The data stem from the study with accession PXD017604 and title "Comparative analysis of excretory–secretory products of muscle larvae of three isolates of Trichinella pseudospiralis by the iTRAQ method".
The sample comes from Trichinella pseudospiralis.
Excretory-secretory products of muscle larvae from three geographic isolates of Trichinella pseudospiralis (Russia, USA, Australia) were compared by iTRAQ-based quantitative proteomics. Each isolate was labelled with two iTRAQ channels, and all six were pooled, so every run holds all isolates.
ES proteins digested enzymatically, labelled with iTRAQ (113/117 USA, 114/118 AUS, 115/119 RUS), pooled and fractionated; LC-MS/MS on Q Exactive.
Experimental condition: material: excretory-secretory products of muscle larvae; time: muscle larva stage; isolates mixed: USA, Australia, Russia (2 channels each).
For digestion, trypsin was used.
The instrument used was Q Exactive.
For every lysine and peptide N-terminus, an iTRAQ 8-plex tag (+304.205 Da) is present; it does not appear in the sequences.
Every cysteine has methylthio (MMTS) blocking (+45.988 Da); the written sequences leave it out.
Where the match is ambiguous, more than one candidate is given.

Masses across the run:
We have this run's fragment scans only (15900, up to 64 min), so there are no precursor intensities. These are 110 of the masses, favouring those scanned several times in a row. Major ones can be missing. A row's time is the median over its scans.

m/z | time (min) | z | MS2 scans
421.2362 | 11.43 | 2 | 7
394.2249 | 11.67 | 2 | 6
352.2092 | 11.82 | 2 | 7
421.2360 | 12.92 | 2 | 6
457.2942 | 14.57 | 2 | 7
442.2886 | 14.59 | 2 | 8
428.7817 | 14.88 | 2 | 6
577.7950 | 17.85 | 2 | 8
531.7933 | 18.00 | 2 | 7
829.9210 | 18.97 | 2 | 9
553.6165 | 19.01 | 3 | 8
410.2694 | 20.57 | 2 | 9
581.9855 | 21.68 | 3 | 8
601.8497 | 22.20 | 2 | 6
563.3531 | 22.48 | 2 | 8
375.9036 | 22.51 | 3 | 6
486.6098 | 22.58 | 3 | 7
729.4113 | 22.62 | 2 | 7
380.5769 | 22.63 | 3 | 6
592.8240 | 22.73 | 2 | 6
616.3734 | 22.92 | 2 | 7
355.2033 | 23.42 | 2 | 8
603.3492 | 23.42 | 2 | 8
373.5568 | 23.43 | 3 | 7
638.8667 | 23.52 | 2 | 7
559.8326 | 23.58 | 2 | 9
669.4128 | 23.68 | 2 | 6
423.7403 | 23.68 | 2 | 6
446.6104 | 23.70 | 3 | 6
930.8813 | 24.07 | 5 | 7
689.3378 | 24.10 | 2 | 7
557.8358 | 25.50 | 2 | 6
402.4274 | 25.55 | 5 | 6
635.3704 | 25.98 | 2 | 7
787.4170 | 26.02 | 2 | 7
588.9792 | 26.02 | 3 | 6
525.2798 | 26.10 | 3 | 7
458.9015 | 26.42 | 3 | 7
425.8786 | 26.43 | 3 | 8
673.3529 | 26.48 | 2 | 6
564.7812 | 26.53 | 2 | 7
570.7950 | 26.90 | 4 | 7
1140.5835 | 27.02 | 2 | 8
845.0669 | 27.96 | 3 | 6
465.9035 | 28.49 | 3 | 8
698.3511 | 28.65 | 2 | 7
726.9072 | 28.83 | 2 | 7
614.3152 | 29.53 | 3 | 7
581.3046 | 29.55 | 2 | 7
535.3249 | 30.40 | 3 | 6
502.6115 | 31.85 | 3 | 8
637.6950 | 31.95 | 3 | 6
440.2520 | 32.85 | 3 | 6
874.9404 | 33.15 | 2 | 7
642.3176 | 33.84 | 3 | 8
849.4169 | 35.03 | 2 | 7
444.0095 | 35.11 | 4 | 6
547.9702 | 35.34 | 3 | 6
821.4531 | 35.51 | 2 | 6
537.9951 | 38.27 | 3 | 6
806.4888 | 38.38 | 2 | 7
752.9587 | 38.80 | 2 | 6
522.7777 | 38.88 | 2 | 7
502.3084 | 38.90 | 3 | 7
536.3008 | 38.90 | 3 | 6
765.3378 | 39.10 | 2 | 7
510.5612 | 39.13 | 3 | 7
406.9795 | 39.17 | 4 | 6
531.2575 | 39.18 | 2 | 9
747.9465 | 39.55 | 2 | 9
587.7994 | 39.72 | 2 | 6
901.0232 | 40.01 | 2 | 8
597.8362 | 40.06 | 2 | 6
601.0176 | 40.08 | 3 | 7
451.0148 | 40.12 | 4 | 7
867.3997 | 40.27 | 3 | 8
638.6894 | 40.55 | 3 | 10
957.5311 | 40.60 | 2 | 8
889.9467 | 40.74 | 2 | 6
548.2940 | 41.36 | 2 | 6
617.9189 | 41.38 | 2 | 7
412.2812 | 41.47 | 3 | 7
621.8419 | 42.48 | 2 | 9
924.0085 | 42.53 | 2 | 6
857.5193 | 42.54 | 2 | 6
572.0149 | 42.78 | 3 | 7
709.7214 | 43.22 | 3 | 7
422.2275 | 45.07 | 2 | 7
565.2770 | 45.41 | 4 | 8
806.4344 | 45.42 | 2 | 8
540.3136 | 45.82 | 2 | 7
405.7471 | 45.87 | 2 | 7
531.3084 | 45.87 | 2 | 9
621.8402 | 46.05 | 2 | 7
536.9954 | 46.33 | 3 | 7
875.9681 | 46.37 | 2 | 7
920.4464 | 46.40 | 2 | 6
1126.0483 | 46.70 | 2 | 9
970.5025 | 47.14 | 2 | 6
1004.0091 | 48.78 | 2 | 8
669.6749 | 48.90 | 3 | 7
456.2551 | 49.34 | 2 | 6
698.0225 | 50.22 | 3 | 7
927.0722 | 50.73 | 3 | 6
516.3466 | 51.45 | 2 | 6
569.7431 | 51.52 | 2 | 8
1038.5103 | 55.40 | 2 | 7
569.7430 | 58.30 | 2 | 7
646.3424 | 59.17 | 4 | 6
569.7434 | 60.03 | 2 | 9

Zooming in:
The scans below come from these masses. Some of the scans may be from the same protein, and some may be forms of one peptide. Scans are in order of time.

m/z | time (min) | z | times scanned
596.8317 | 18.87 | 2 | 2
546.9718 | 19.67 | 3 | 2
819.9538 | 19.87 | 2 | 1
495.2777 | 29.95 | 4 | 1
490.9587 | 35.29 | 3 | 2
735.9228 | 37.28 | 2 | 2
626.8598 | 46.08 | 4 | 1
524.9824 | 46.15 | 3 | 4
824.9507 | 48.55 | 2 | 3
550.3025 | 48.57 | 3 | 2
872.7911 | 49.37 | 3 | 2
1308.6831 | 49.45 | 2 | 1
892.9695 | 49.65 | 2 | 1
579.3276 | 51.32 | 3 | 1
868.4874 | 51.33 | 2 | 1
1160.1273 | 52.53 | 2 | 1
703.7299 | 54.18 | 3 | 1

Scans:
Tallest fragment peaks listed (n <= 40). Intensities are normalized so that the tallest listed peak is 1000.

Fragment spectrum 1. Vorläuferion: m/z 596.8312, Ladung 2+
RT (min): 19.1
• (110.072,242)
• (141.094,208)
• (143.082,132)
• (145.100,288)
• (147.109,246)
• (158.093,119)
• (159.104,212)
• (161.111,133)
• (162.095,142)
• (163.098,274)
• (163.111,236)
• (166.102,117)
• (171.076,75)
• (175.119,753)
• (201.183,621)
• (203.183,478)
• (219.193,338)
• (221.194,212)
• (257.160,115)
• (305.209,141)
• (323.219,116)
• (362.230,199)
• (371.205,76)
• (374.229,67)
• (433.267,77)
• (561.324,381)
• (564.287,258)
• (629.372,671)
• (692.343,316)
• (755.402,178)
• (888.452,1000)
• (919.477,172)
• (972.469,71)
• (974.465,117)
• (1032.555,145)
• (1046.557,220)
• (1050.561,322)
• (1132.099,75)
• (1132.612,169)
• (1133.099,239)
Shortlist:
#1 SGDQINVR (0.95)
Peak labels:
ion	m/z
y(1)	175.119
y(5)	629.372
b(4)	692.343
b(3)	564.287
b(6)	919.477
y(1)-NH3	158.093
y(2)-NH3	257.160
y(3)-NH3	371.205

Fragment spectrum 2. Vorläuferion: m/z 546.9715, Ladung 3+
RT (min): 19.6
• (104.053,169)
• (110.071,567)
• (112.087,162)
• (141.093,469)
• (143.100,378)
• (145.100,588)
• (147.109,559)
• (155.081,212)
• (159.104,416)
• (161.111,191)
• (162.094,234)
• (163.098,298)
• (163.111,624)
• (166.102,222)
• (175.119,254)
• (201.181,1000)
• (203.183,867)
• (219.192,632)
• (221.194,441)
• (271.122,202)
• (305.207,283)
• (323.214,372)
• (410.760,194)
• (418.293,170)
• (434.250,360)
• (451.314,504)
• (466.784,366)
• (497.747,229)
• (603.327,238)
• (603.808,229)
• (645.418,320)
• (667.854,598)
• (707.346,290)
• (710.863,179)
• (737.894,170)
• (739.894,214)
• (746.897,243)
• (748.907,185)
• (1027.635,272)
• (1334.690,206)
Shortlist:
#1 EGSEMRPPK (0.95)
Peak labels:
ion	m/z
y(1)	451.314
y(3)(2+)	323.214
y(5)(2+)	466.784
b(1)	434.250
y(3)	645.418
b(4)	707.346
y(8)(2+)	603.327
b(6)(2+)	497.747
Imm-M	104.053
Imm-R-NH3	112.087

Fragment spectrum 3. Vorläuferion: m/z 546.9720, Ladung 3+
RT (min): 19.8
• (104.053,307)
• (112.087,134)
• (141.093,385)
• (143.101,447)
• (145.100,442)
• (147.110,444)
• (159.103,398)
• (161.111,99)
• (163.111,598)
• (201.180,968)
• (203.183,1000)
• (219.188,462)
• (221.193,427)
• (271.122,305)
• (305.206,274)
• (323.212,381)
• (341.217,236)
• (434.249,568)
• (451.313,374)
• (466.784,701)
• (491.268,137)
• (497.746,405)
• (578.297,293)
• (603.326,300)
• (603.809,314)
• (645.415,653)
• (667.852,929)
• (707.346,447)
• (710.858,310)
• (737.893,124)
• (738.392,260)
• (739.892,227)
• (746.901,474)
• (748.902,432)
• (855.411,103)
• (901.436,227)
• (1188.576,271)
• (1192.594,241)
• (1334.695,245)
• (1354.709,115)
Same precursor as scan 2 and at about the same time. The peaks in common include scan 2's b(1), b(4), b(6)(2+), y(1), y(3), y(3)(2+), y(5)(2+) and y(8)(2+).
Shortlist:
#1 EGSEMRPPK (0.95)
Peak labels:
ion	m/z
y(5)(2+)	466.784
y(3)	645.415
b(1)	434.249
b(4)	707.346
b(6)(2+)	497.746
y(3)(2+)	323.212
y(1)	451.313
Imm-M	104.053
y(8)(2+)	603.326
b(3)	578.297
cleaved tag	305.206
b(8)	1188.576
b(2)	491.268

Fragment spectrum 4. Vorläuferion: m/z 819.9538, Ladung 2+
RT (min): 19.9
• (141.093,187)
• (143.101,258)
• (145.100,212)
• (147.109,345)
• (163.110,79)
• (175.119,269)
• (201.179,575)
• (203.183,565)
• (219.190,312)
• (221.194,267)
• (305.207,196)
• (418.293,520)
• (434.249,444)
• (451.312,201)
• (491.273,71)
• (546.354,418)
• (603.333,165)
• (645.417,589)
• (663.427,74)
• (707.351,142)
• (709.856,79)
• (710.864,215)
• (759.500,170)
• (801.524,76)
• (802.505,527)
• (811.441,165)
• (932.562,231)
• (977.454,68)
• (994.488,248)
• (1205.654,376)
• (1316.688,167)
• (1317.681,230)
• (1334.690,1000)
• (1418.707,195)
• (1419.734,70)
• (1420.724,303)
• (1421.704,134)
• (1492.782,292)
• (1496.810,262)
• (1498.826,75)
Same neutral mass as scan 2, at another charge and at about the same time. Shared peaks include that scan's b(1), b(4), y(1), y(3) and y(8)(2+).
Shortlist:
#1 EGSEMRPPK (0.99)
Peak labels:
ion	m/z
y(3)	645.417
b(1)	434.249
y(8)	1205.654
b(6)	994.488
y(5)	932.562
y(1)	451.312
parent-NH3(2+)	811.441
y(8)(2+)	603.333
b(4)	707.351
y(4)	801.524
b(2)	491.273
b(6)-NH3	977.454

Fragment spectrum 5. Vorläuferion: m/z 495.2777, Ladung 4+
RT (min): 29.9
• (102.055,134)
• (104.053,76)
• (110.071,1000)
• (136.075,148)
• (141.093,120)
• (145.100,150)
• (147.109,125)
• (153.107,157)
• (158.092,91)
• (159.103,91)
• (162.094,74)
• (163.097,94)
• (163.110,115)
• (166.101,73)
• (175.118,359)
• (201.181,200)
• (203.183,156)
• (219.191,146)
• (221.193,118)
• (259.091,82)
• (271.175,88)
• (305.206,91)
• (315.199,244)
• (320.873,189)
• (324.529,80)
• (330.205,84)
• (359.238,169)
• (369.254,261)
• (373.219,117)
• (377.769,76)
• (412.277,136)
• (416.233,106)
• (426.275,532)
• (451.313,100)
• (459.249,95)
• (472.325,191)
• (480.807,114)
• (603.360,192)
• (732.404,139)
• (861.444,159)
Shortlist:
#1 KNHEEEMLALR (0.99)
Peak labels:
ion	m/z
Imm-H	110.071
b(2)(2+)	426.275
y(1)	175.118
b(1)(2+)	369.254
y(5)	603.360
y(4)	472.325
y(3)	359.238
y(7)	861.444
y(6)	732.404
Imm-E	102.055
b(4)(3+)	373.219
b(5)(3+)	416.233
b(6)(3+)	459.249
y(1)-NH3	158.092
y(2)-NH3	271.175
b(3)(3+)	330.205
internal-EE	259.091
Imm-M	104.053

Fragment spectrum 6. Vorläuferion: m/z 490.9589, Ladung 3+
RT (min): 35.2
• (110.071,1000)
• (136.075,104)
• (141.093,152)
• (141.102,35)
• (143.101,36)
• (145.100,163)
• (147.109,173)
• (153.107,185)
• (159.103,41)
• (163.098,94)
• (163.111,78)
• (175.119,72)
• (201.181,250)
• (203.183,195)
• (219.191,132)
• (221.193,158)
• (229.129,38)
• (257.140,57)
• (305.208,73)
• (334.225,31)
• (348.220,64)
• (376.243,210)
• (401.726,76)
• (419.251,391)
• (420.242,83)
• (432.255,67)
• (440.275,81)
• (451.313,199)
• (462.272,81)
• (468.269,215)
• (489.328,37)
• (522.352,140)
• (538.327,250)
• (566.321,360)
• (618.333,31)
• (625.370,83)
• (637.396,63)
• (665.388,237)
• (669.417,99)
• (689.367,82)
Shortlist:
#1 NFVHFAK (0.90)
Peak labels:
ion	m/z
Imm-H	110.071
b(1)	419.251
b(2)	566.321
a(2)	538.327
b(3)	665.388
y(1)	451.313
y(2)	522.352
y(3)	669.417
b(4)(2+)	401.726
cleaved tag	305.208
a(3)	637.396

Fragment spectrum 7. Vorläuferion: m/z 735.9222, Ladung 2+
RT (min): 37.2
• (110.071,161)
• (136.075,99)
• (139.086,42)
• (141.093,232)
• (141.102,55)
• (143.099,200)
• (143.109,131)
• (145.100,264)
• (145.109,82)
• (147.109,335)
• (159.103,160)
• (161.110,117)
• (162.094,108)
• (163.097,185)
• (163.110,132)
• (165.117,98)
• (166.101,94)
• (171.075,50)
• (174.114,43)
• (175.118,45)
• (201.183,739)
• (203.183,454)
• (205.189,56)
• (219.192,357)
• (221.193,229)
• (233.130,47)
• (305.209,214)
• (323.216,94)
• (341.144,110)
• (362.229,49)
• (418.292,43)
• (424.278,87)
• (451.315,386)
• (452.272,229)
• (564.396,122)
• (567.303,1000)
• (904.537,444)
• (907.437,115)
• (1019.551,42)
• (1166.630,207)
Shortlist:
#1 FDPNEIK (0.90)
Peak labels:
ion	m/z
b(2)	567.303
y(5)	904.537
y(1)	451.315
b(1)	452.272
cleaved tag	305.209
y(2)	564.396
b(5)	907.437
internal-PNE	341.144
a(1)	424.278
y(6)	1019.551

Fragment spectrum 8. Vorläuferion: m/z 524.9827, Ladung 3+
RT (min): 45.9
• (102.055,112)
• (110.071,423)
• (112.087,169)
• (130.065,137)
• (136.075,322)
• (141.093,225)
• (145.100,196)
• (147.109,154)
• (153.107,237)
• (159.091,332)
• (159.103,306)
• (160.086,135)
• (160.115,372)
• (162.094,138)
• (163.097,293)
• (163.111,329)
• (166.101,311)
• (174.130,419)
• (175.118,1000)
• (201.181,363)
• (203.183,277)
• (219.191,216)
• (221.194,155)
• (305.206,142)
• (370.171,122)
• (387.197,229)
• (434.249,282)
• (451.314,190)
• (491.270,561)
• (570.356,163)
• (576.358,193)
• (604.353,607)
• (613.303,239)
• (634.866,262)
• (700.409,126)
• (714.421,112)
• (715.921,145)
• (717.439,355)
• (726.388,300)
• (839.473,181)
Shortlist:
#1 EGLLLLSRPDR (0.99)
Peak labels:
ion	m/z
y(1)	175.118
b(3)	604.353
b(2)	491.270
b(4)	717.439
y(6)-NH3	726.388
b(1)	434.249
y(5)-NH3	613.303
y(3)	387.197
a(3)	576.358
y(7)-NH3	839.473
Imm-R-NH3	112.087
y(10)(2+)	570.356
y(3)-NH3	370.171
Imm-E	102.055

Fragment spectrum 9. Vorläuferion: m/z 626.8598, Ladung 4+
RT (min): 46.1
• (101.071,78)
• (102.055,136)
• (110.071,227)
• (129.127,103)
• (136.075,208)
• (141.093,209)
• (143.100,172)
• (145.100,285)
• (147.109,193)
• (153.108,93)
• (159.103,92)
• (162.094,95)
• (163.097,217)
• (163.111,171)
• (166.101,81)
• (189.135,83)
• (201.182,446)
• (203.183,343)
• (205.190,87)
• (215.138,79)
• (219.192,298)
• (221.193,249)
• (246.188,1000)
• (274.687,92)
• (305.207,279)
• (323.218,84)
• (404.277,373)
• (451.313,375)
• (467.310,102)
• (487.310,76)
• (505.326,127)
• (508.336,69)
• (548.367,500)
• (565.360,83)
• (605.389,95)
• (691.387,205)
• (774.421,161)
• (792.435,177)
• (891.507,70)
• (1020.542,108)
Shortlist:
#1 VTADTVEIEFKDPK (0.99)
Peak labels:
ion	m/z
y(2)	548.367
y(1)	451.313
b(1)	404.277
b(4)	691.387
b(5)	792.435
b(5)-H2O	774.421
Imm-E	102.055
b(2)	505.326
b(7)	1020.542
y(2)(2+)	274.687
b(2)-H2O	487.310
b(6)	891.507

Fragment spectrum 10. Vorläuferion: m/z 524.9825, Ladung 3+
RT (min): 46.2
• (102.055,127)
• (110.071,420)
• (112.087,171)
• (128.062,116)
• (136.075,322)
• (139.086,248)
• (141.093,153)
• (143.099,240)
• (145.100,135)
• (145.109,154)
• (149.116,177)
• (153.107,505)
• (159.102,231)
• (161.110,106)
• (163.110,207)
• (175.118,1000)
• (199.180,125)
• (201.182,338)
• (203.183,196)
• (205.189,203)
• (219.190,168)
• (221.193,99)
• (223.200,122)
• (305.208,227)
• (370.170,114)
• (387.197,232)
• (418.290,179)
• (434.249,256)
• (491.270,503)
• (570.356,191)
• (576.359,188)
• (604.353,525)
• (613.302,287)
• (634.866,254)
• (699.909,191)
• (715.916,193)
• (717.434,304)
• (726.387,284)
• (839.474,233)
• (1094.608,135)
The same precursor as scan 8 and at about the same time. The peaks in common include that scan's b(1), b(2), b(3), b(4), y(1) and y(3).
Shortlist:
#1 EGLLLLSRPDR (0.99)
Peak labels:
ion	m/z
y(1)	175.118
b(3)	604.353
b(2)	491.270
b(4)	717.434
y(5)-NH3	613.302
y(6)-NH3	726.387
b(1)	434.249
y(7)-NH3	839.474
y(3)	387.197
cleaved tag	305.208
b(10)(2+)	699.909
a(3)	576.359
Imm-R-NH3	112.087
Imm-E	102.055
y(3)-NH3	370.170

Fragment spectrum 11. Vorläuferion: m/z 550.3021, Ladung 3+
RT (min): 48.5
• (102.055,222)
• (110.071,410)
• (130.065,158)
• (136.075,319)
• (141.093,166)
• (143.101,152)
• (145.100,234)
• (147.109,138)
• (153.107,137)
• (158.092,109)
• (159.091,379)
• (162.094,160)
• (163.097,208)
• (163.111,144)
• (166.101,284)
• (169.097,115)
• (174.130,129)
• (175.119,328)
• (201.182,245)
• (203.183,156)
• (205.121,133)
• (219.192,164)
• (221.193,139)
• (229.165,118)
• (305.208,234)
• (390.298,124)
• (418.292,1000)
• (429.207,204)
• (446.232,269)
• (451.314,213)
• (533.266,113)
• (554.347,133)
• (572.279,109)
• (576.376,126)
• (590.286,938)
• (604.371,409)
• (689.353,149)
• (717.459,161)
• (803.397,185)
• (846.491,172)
Shortlist:
#1 IWLENVGSPSSR (0.99)
Peak labels:
ion	m/z
b(1)	418.292
y(6)	590.286
b(2)	604.371
Imm-W	159.091
y(1)	175.119
y(4)	446.232
Imm-E	102.055
y(4)-NH3	429.207
y(8)	803.397
b(4)	846.491
b(3)	717.459
y(7)	689.353
a(2)	576.376
a(1)	390.298
y(5)	533.266
y(6)-H2O	572.279
y(1)-NH3	158.092

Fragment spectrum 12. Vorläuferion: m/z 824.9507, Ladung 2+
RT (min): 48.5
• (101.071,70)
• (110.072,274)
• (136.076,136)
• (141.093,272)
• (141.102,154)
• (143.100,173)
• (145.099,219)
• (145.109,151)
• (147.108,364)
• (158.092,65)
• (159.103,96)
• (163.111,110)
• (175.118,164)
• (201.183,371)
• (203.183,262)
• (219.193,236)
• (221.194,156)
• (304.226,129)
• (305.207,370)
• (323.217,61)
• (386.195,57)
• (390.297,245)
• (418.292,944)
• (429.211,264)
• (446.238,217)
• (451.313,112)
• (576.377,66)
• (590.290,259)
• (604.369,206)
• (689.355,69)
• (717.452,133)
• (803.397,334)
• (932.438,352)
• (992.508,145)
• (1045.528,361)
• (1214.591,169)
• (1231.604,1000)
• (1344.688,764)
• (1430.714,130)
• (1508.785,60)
Same neutral mass as scan 11, in a different charge state and at about the same time. Shared peaks include scan 11's b(1), b(2), b(3), y(1), y(4), y(6), y(7) and y(8).
Shortlist:
#1 IWLENVGSPSSR (0.99)
Peak labels:
ion	m/z
y(11)	1231.604
b(1)	418.292
y(10)	1045.528
y(9)	932.438
y(8)	803.397
y(4)-NH3	429.211
y(6)	590.290
a(1)	390.297
y(4)	446.238
b(2)	604.369
y(11)-NH3	1214.591
y(1)	175.118
b(3)	717.452
y(7)	689.355
a(2)	576.377
y(1)-NH3	158.092

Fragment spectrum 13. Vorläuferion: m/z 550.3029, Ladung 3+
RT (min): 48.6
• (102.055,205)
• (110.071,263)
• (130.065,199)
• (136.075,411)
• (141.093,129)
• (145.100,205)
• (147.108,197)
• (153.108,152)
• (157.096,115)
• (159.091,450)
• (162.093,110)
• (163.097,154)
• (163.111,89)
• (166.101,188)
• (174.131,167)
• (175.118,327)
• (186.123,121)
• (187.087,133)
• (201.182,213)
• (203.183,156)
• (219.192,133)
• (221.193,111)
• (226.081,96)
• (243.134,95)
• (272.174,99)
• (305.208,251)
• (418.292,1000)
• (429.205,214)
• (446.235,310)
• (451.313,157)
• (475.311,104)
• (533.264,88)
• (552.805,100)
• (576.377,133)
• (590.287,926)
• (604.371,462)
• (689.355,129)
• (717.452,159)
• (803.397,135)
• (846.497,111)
The same neutral mass as scan 12, in a different charge state and at about the same time. Recurring here: scan 12's b(1), b(2), b(3), y(1), y(4), y(6), y(7) and y(8).
Shortlist:
#1 IWLENVGSPSSR (0.99)
Peak labels:
ion	m/z
b(1)	418.292
y(6)	590.287
b(2)	604.371
Imm-W	159.091
y(1)	175.118
y(4)	446.235
cleaved tag	305.208
y(4)-NH3	429.205
Imm-E	102.055
b(3)	717.452
y(8)	803.397
a(2)	576.377
y(7)	689.355
internal-VG	157.096
b(4)	846.497
internal-LE	243.134
y(5)	533.264

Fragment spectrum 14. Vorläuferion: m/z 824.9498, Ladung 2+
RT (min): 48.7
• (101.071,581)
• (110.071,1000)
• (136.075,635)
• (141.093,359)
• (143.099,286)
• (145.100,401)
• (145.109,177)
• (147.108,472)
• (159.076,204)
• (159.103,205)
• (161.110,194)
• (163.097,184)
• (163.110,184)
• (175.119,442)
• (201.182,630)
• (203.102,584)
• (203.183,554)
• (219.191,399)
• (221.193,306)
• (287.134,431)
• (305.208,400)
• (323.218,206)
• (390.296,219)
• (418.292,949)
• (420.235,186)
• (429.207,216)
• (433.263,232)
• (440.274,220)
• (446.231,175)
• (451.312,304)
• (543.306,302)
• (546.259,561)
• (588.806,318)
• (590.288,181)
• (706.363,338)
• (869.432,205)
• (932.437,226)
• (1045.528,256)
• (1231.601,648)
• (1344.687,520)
Same neutral mass as scan 11, at another charge and at about the same time. Shared peaks include scan 11's b(1), y(1), y(4) and y(6).
Shortlist:
#1 IWLENVGSPSSR (0.99)
Peak labels:
ion	m/z
b(1)	418.292
y(11)	1231.601
y(1)	175.119
y(6)-NH3(2+)	287.134
y(10)	1045.528
y(9)	932.437
a(1)	390.296
y(4)-NH3	429.207
y(6)	590.288
y(4)	446.231

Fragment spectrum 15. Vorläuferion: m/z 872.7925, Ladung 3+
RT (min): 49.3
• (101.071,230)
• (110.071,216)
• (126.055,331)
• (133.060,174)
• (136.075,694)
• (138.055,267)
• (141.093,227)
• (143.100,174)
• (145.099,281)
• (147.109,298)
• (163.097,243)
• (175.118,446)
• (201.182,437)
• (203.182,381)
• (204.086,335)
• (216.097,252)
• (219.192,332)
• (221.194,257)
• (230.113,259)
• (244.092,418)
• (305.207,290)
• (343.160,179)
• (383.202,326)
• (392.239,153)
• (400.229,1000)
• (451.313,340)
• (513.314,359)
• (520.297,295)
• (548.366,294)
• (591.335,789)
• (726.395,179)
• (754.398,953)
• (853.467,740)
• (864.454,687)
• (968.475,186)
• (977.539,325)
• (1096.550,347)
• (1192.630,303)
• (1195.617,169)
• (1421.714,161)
Shortlist:
#1 SGAAYVN[+0.9840]QVTQSQLSTYLPQR (0.70)
#2 SGAAYVNQ[+0.9840]VTQSQLSTYLPQR (0.25)
Peak labels, assuming the first:
ion	m/z
y(3)	400.229
b(5)	754.398
b(4)	591.335
b(6)	853.467
Imm-Y	136.075
y(7)	864.454
y(1)	175.118
internal-N[+0.9840]Q	244.092
y(4)	513.314
b(8)	1096.550
y(3)-NH3	383.202
y(8)	977.539
y(10)	1192.630
b(3)	520.297
internal-TQ	230.113
internal-QS	216.097
Imm-Q	101.071
b(7)	968.475
internal-VN[+0.9840]Q	343.160
b(9)	1195.617
y(12)	1421.714
b(1)	392.239

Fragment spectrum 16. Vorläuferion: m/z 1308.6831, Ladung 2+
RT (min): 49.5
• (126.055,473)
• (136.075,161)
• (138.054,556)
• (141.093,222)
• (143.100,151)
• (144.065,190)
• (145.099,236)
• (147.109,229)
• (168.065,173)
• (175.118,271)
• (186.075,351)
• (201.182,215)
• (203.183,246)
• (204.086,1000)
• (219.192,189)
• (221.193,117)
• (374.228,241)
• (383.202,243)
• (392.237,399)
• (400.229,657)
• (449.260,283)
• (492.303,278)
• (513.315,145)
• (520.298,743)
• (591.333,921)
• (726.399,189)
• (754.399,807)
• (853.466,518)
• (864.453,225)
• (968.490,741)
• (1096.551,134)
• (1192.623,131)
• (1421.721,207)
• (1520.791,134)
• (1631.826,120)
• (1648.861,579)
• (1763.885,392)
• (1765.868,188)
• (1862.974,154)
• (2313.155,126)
Shortlist:
#1 SGAAYVN[+0.9840]QVTQSQLSTYLPQR (0.99)
Peak labels:
ion	m/z
b(4)	591.333
b(5)	754.399
b(3)	520.298
b(7)	968.490
y(3)	400.229
y(14)	1648.861
b(6)	853.466
b(1)	392.237
y(15)	1763.885
b(2)	449.260
a(3)	492.303
y(1)	175.118
y(3)-NH3	383.202
y(7)	864.453
y(12)	1421.721
a(5)	726.399
Imm-Y	136.075
y(16)	1862.974
y(4)	513.315
y(13)	1520.791
b(8)	1096.551
y(10)	1192.623
y(14)-NH3	1631.826

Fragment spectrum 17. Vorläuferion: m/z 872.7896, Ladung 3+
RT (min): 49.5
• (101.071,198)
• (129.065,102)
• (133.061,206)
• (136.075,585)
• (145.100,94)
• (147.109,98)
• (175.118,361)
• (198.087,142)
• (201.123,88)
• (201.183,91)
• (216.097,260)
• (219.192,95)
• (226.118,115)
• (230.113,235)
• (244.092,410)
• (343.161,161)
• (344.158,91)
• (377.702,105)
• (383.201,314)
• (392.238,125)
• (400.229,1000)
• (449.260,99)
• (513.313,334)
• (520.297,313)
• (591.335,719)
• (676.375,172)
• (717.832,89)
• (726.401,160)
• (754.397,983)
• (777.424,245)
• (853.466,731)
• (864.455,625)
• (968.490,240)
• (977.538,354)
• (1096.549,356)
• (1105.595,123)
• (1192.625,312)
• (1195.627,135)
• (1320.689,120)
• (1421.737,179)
Same neutral mass as scan 16, in a different charge state and at about the same time. The peaks in common include that scan's b(7), b(8), y(1), y(3), y(4), y(7), y(10) and y(12).
Shortlist:
#1 SGAAYVN[+0.9840]QVTQSQLSTYLPQR (0.98)
Peak labels:
ion	m/z
y(3)	400.229
b(5)	754.397
b(6)	853.466
b(4)	591.335
y(7)	864.455
Imm-Y	136.075
internal-N[+0.9840]Q	244.092
y(1)	175.118
b(8)	1096.549
y(8)	977.538
y(4)	513.313
y(3)-NH3	383.201
b(3)	520.297
y(10)	1192.625
internal-QS	216.097
y(6)	777.424
b(7)	968.490
internal-TQ	230.113
Imm-Q	101.071
y(12)	1421.737
y(5)	676.375
internal-VN[+0.9840]Q	343.161
a(5)	726.401
internal-QS-H2O	198.087
b(9)	1195.627
b(1)	392.238
y(9)	1105.595
y(11)	1320.689
internal-PQ	226.118
internal-GA	129.065
b(2)	449.260
internal-VT	201.123

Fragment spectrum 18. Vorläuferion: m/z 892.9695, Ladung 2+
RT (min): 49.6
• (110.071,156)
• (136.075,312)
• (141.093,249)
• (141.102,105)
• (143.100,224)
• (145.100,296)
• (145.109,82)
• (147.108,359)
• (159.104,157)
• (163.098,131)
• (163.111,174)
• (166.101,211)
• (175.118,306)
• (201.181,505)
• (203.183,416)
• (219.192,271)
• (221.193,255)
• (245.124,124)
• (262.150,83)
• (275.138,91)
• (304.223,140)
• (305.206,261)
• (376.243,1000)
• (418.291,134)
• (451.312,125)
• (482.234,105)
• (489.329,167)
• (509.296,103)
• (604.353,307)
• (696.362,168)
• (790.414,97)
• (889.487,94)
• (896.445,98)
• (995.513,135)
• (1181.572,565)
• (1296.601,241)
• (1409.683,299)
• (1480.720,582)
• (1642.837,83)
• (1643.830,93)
Shortlist:
#1 AIDGEVAETLGYSR (0.99)
Peak labels:
ion	m/z
b(1)	376.243
y(11)	1181.572
Imm-Y	136.075
b(3)	604.353
y(1)	175.118
y(13)	1409.683
y(12)	1296.601
y(6)	696.362
b(2)	489.329
y(9)	995.513
y(2)-NH3	245.124
y(4)	482.234
y(8)	896.445
b(5)	790.414
b(6)	889.487
y(2)	262.150

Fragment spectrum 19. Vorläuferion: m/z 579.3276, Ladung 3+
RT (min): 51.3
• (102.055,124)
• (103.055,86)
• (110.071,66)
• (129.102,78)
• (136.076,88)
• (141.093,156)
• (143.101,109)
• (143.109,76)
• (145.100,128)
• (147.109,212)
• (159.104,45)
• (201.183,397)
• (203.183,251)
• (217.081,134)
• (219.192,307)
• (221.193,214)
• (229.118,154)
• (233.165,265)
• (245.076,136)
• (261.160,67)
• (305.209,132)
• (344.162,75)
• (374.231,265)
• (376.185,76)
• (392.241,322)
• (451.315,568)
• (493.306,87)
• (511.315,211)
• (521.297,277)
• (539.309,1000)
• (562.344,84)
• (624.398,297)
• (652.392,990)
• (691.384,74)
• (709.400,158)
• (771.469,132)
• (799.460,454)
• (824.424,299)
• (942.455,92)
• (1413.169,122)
Shortlist:
#1 SFIFIDEEK (0.99)
Peak labels:
ion	m/z
b(2)	539.309
b(3)	652.392
y(1)	451.315
b(4)	799.460
b(1)	392.241
y(4)	824.424
a(3)	624.398
b(2)-H2O	521.297
internal-FI-CO	233.165
a(2)	511.315
y(3)	709.400
internal-ID	229.118
internal-DE	245.076
internal-DE-CO	217.081
a(4)	771.469
cleaved tag	305.209
Imm-E	102.055
y(2)-H2O	562.344
internal-FID	376.185
y(3)-H2O	691.384
internal-FI	261.160

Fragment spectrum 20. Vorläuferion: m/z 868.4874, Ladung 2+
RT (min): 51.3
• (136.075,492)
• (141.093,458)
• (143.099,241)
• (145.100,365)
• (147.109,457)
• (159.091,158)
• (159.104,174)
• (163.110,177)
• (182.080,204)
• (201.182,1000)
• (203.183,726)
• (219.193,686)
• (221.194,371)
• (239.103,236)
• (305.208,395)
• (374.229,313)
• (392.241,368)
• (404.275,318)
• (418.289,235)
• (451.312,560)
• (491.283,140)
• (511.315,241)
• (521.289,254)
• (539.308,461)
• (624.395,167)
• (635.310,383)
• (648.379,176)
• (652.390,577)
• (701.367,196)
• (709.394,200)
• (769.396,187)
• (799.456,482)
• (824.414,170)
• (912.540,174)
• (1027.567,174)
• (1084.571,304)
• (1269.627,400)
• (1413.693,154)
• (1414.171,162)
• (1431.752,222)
The same neutral mass as scan 19, at another charge and at about the same time. Recurring here: that scan's b(1), b(2), b(3), b(4), y(1), y(3) and y(4).
Shortlist:
#1 SFIFIDEEK (0.99)
Peak labels:
ion	m/z
b(3)	652.390
y(1)	451.312
b(4)	799.456
b(2)	539.308
cleaved tag	305.208
b(1)	392.241
y(6)	1084.571
a(2)	511.315
y(3)	709.394
b(5)	912.540
b(6)	1027.567
y(4)	824.414
a(3)	624.395

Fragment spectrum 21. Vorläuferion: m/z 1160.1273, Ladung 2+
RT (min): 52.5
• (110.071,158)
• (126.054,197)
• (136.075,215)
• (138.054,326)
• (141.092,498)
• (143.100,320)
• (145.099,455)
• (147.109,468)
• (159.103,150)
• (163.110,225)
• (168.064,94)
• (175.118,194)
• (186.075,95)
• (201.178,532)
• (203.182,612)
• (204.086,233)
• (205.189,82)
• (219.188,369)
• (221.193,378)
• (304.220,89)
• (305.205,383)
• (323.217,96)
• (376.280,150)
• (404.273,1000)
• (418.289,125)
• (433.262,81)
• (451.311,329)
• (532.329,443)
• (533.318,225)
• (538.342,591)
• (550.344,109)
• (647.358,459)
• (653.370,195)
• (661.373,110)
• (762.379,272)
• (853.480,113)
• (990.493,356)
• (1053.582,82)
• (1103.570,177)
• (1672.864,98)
Shortlist:
#1 VQN[+0.9840]DIDIYSLTVDSK (0.90)
#2 VQ[+0.9840]NDIDIYSLTVDSK (0.10)
Peak labels, assuming the first:
ion	m/z
b(1)	404.273
y(2)	538.342
b(3)	647.358
b(2)	532.329
cleaved tag	305.205
b(6)	990.493
y(1)	451.311
b(4)	762.379
Imm-Y	136.075
y(3)	653.370
b(7)	1103.570
a(1)	376.280
y(5)	853.480
y(12)	1672.864
y(7)	1053.582

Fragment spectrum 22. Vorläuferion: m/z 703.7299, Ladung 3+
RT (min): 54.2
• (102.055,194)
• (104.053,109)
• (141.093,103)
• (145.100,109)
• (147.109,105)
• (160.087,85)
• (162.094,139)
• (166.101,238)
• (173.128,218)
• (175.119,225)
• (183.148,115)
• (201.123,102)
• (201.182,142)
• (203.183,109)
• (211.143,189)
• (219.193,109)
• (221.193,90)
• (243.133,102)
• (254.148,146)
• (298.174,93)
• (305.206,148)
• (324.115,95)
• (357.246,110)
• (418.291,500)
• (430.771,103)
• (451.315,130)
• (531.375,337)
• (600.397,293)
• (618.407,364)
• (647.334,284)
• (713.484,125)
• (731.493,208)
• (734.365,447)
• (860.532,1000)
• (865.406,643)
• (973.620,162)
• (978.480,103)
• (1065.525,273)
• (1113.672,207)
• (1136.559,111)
Shortlist:
#1 LLSLELASIMSPLICR (0.99)
Peak labels:
ion	m/z
b(5)	860.532
y(7)	865.406
b(1)	418.291
y(6)	734.365
b(3)	618.407
b(2)	531.375
b(3)-H2O	600.397
y(5)	647.334
y(9)	1065.525
y(1)	175.119
internal-LS-CO	173.128
b(4)	731.493
b(8)-H2O	1113.672
Imm-E	102.055
internal-PL	211.143
b(6)	973.620
b(4)-H2O	713.484
internal-PL-CO	183.148
y(10)	1136.559
Imm-M	104.053
y(8)	978.480
internal-LS	201.123
internal-LE	243.133
y(2)	324.115
internal-SPL	298.174

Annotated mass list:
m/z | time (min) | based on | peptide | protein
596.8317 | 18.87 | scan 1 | SGDQINVR | unc-22
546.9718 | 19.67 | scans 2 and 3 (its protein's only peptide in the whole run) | EGSEMRPPK | Uncharacterized protein (A0A0V1FY95) (rests on one peptide)
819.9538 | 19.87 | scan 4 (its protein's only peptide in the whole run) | EGSEMRPPK | Uncharacterized protein (A0A0V1FY95) (rests on one peptide)
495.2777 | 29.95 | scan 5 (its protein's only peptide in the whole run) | KNHEEEMLALR | KRT16 of Homo sapiens (or a close relative), a contaminant (rests on one peptide)
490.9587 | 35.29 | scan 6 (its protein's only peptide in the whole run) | NFVHFAK | Plancitoxin-1 (A0A0V1IYK4) (rests on one peptide)
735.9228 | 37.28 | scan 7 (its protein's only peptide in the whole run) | FDPNEIK | XRN1 (rests on one peptide)
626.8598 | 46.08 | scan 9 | VTADTVEIEFKDPK | unc-22
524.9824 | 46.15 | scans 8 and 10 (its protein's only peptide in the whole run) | EGLLLLSRPDR | ITIH4 of Bos taurus, a contaminant (rests on one peptide)
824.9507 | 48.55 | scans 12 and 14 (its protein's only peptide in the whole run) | IWLENVGSPSSR | rol-3 (rests on one peptide)
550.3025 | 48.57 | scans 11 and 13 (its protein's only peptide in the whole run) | IWLENVGSPSSR | rol-3 (rests on one peptide)
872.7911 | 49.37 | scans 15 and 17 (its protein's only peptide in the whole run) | SGAAYVN[+0.9840]QVTQSQLSTYLPQR | Uncharacterized protein (A0A0V1FQ63) (rests on one peptide)
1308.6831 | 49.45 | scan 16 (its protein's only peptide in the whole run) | SGAAYVN[+0.9840]QVTQSQLSTYLPQR | Uncharacterized protein (A0A0V1FQ63) (rests on one peptide)
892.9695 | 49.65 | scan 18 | AIDGEVAETLGYSR | Peptidase S1 domain-containing protein (A0A0V1FZ71)
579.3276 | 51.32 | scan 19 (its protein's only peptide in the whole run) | SFIFIDEEK | CD109 (rests on one peptide)
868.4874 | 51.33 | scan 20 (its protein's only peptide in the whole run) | SFIFIDEEK | CD109 (rests on one peptide)
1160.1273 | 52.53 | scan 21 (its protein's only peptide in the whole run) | VQN[+0.9840]DIDIYSLTVDSK (site uncertain) | ITIH4 of Bos taurus, a contaminant (rests on one peptide)
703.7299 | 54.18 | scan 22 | LLSLELASIMSPLICR | Peptidase S1 domain-containing protein (A0A0V1FZ71)

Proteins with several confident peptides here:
- Scans 1 and 9: 2 peptides of non-specific serine/threonine protein kinase (unc-22, A0A0V1EI75). These scans cover residues 1240-1261 of its 6325 residues.
- Scans 8, 10 and 21: 2 peptides of Inter-alpha-trypsin inhibitor heavy chain H4 (ITIH4, Q3T052, Bos taurus), a common contaminant. These scans cover residues 30-44 and 818-828 of its 916 residues.
- Scans 18 and 22: 2 peptides of Peptidase S1 domain-containing protein (T4D_10447, A0A0V1FZ71). These scans cover residues 185-198 and 212-227 of its 282 residues.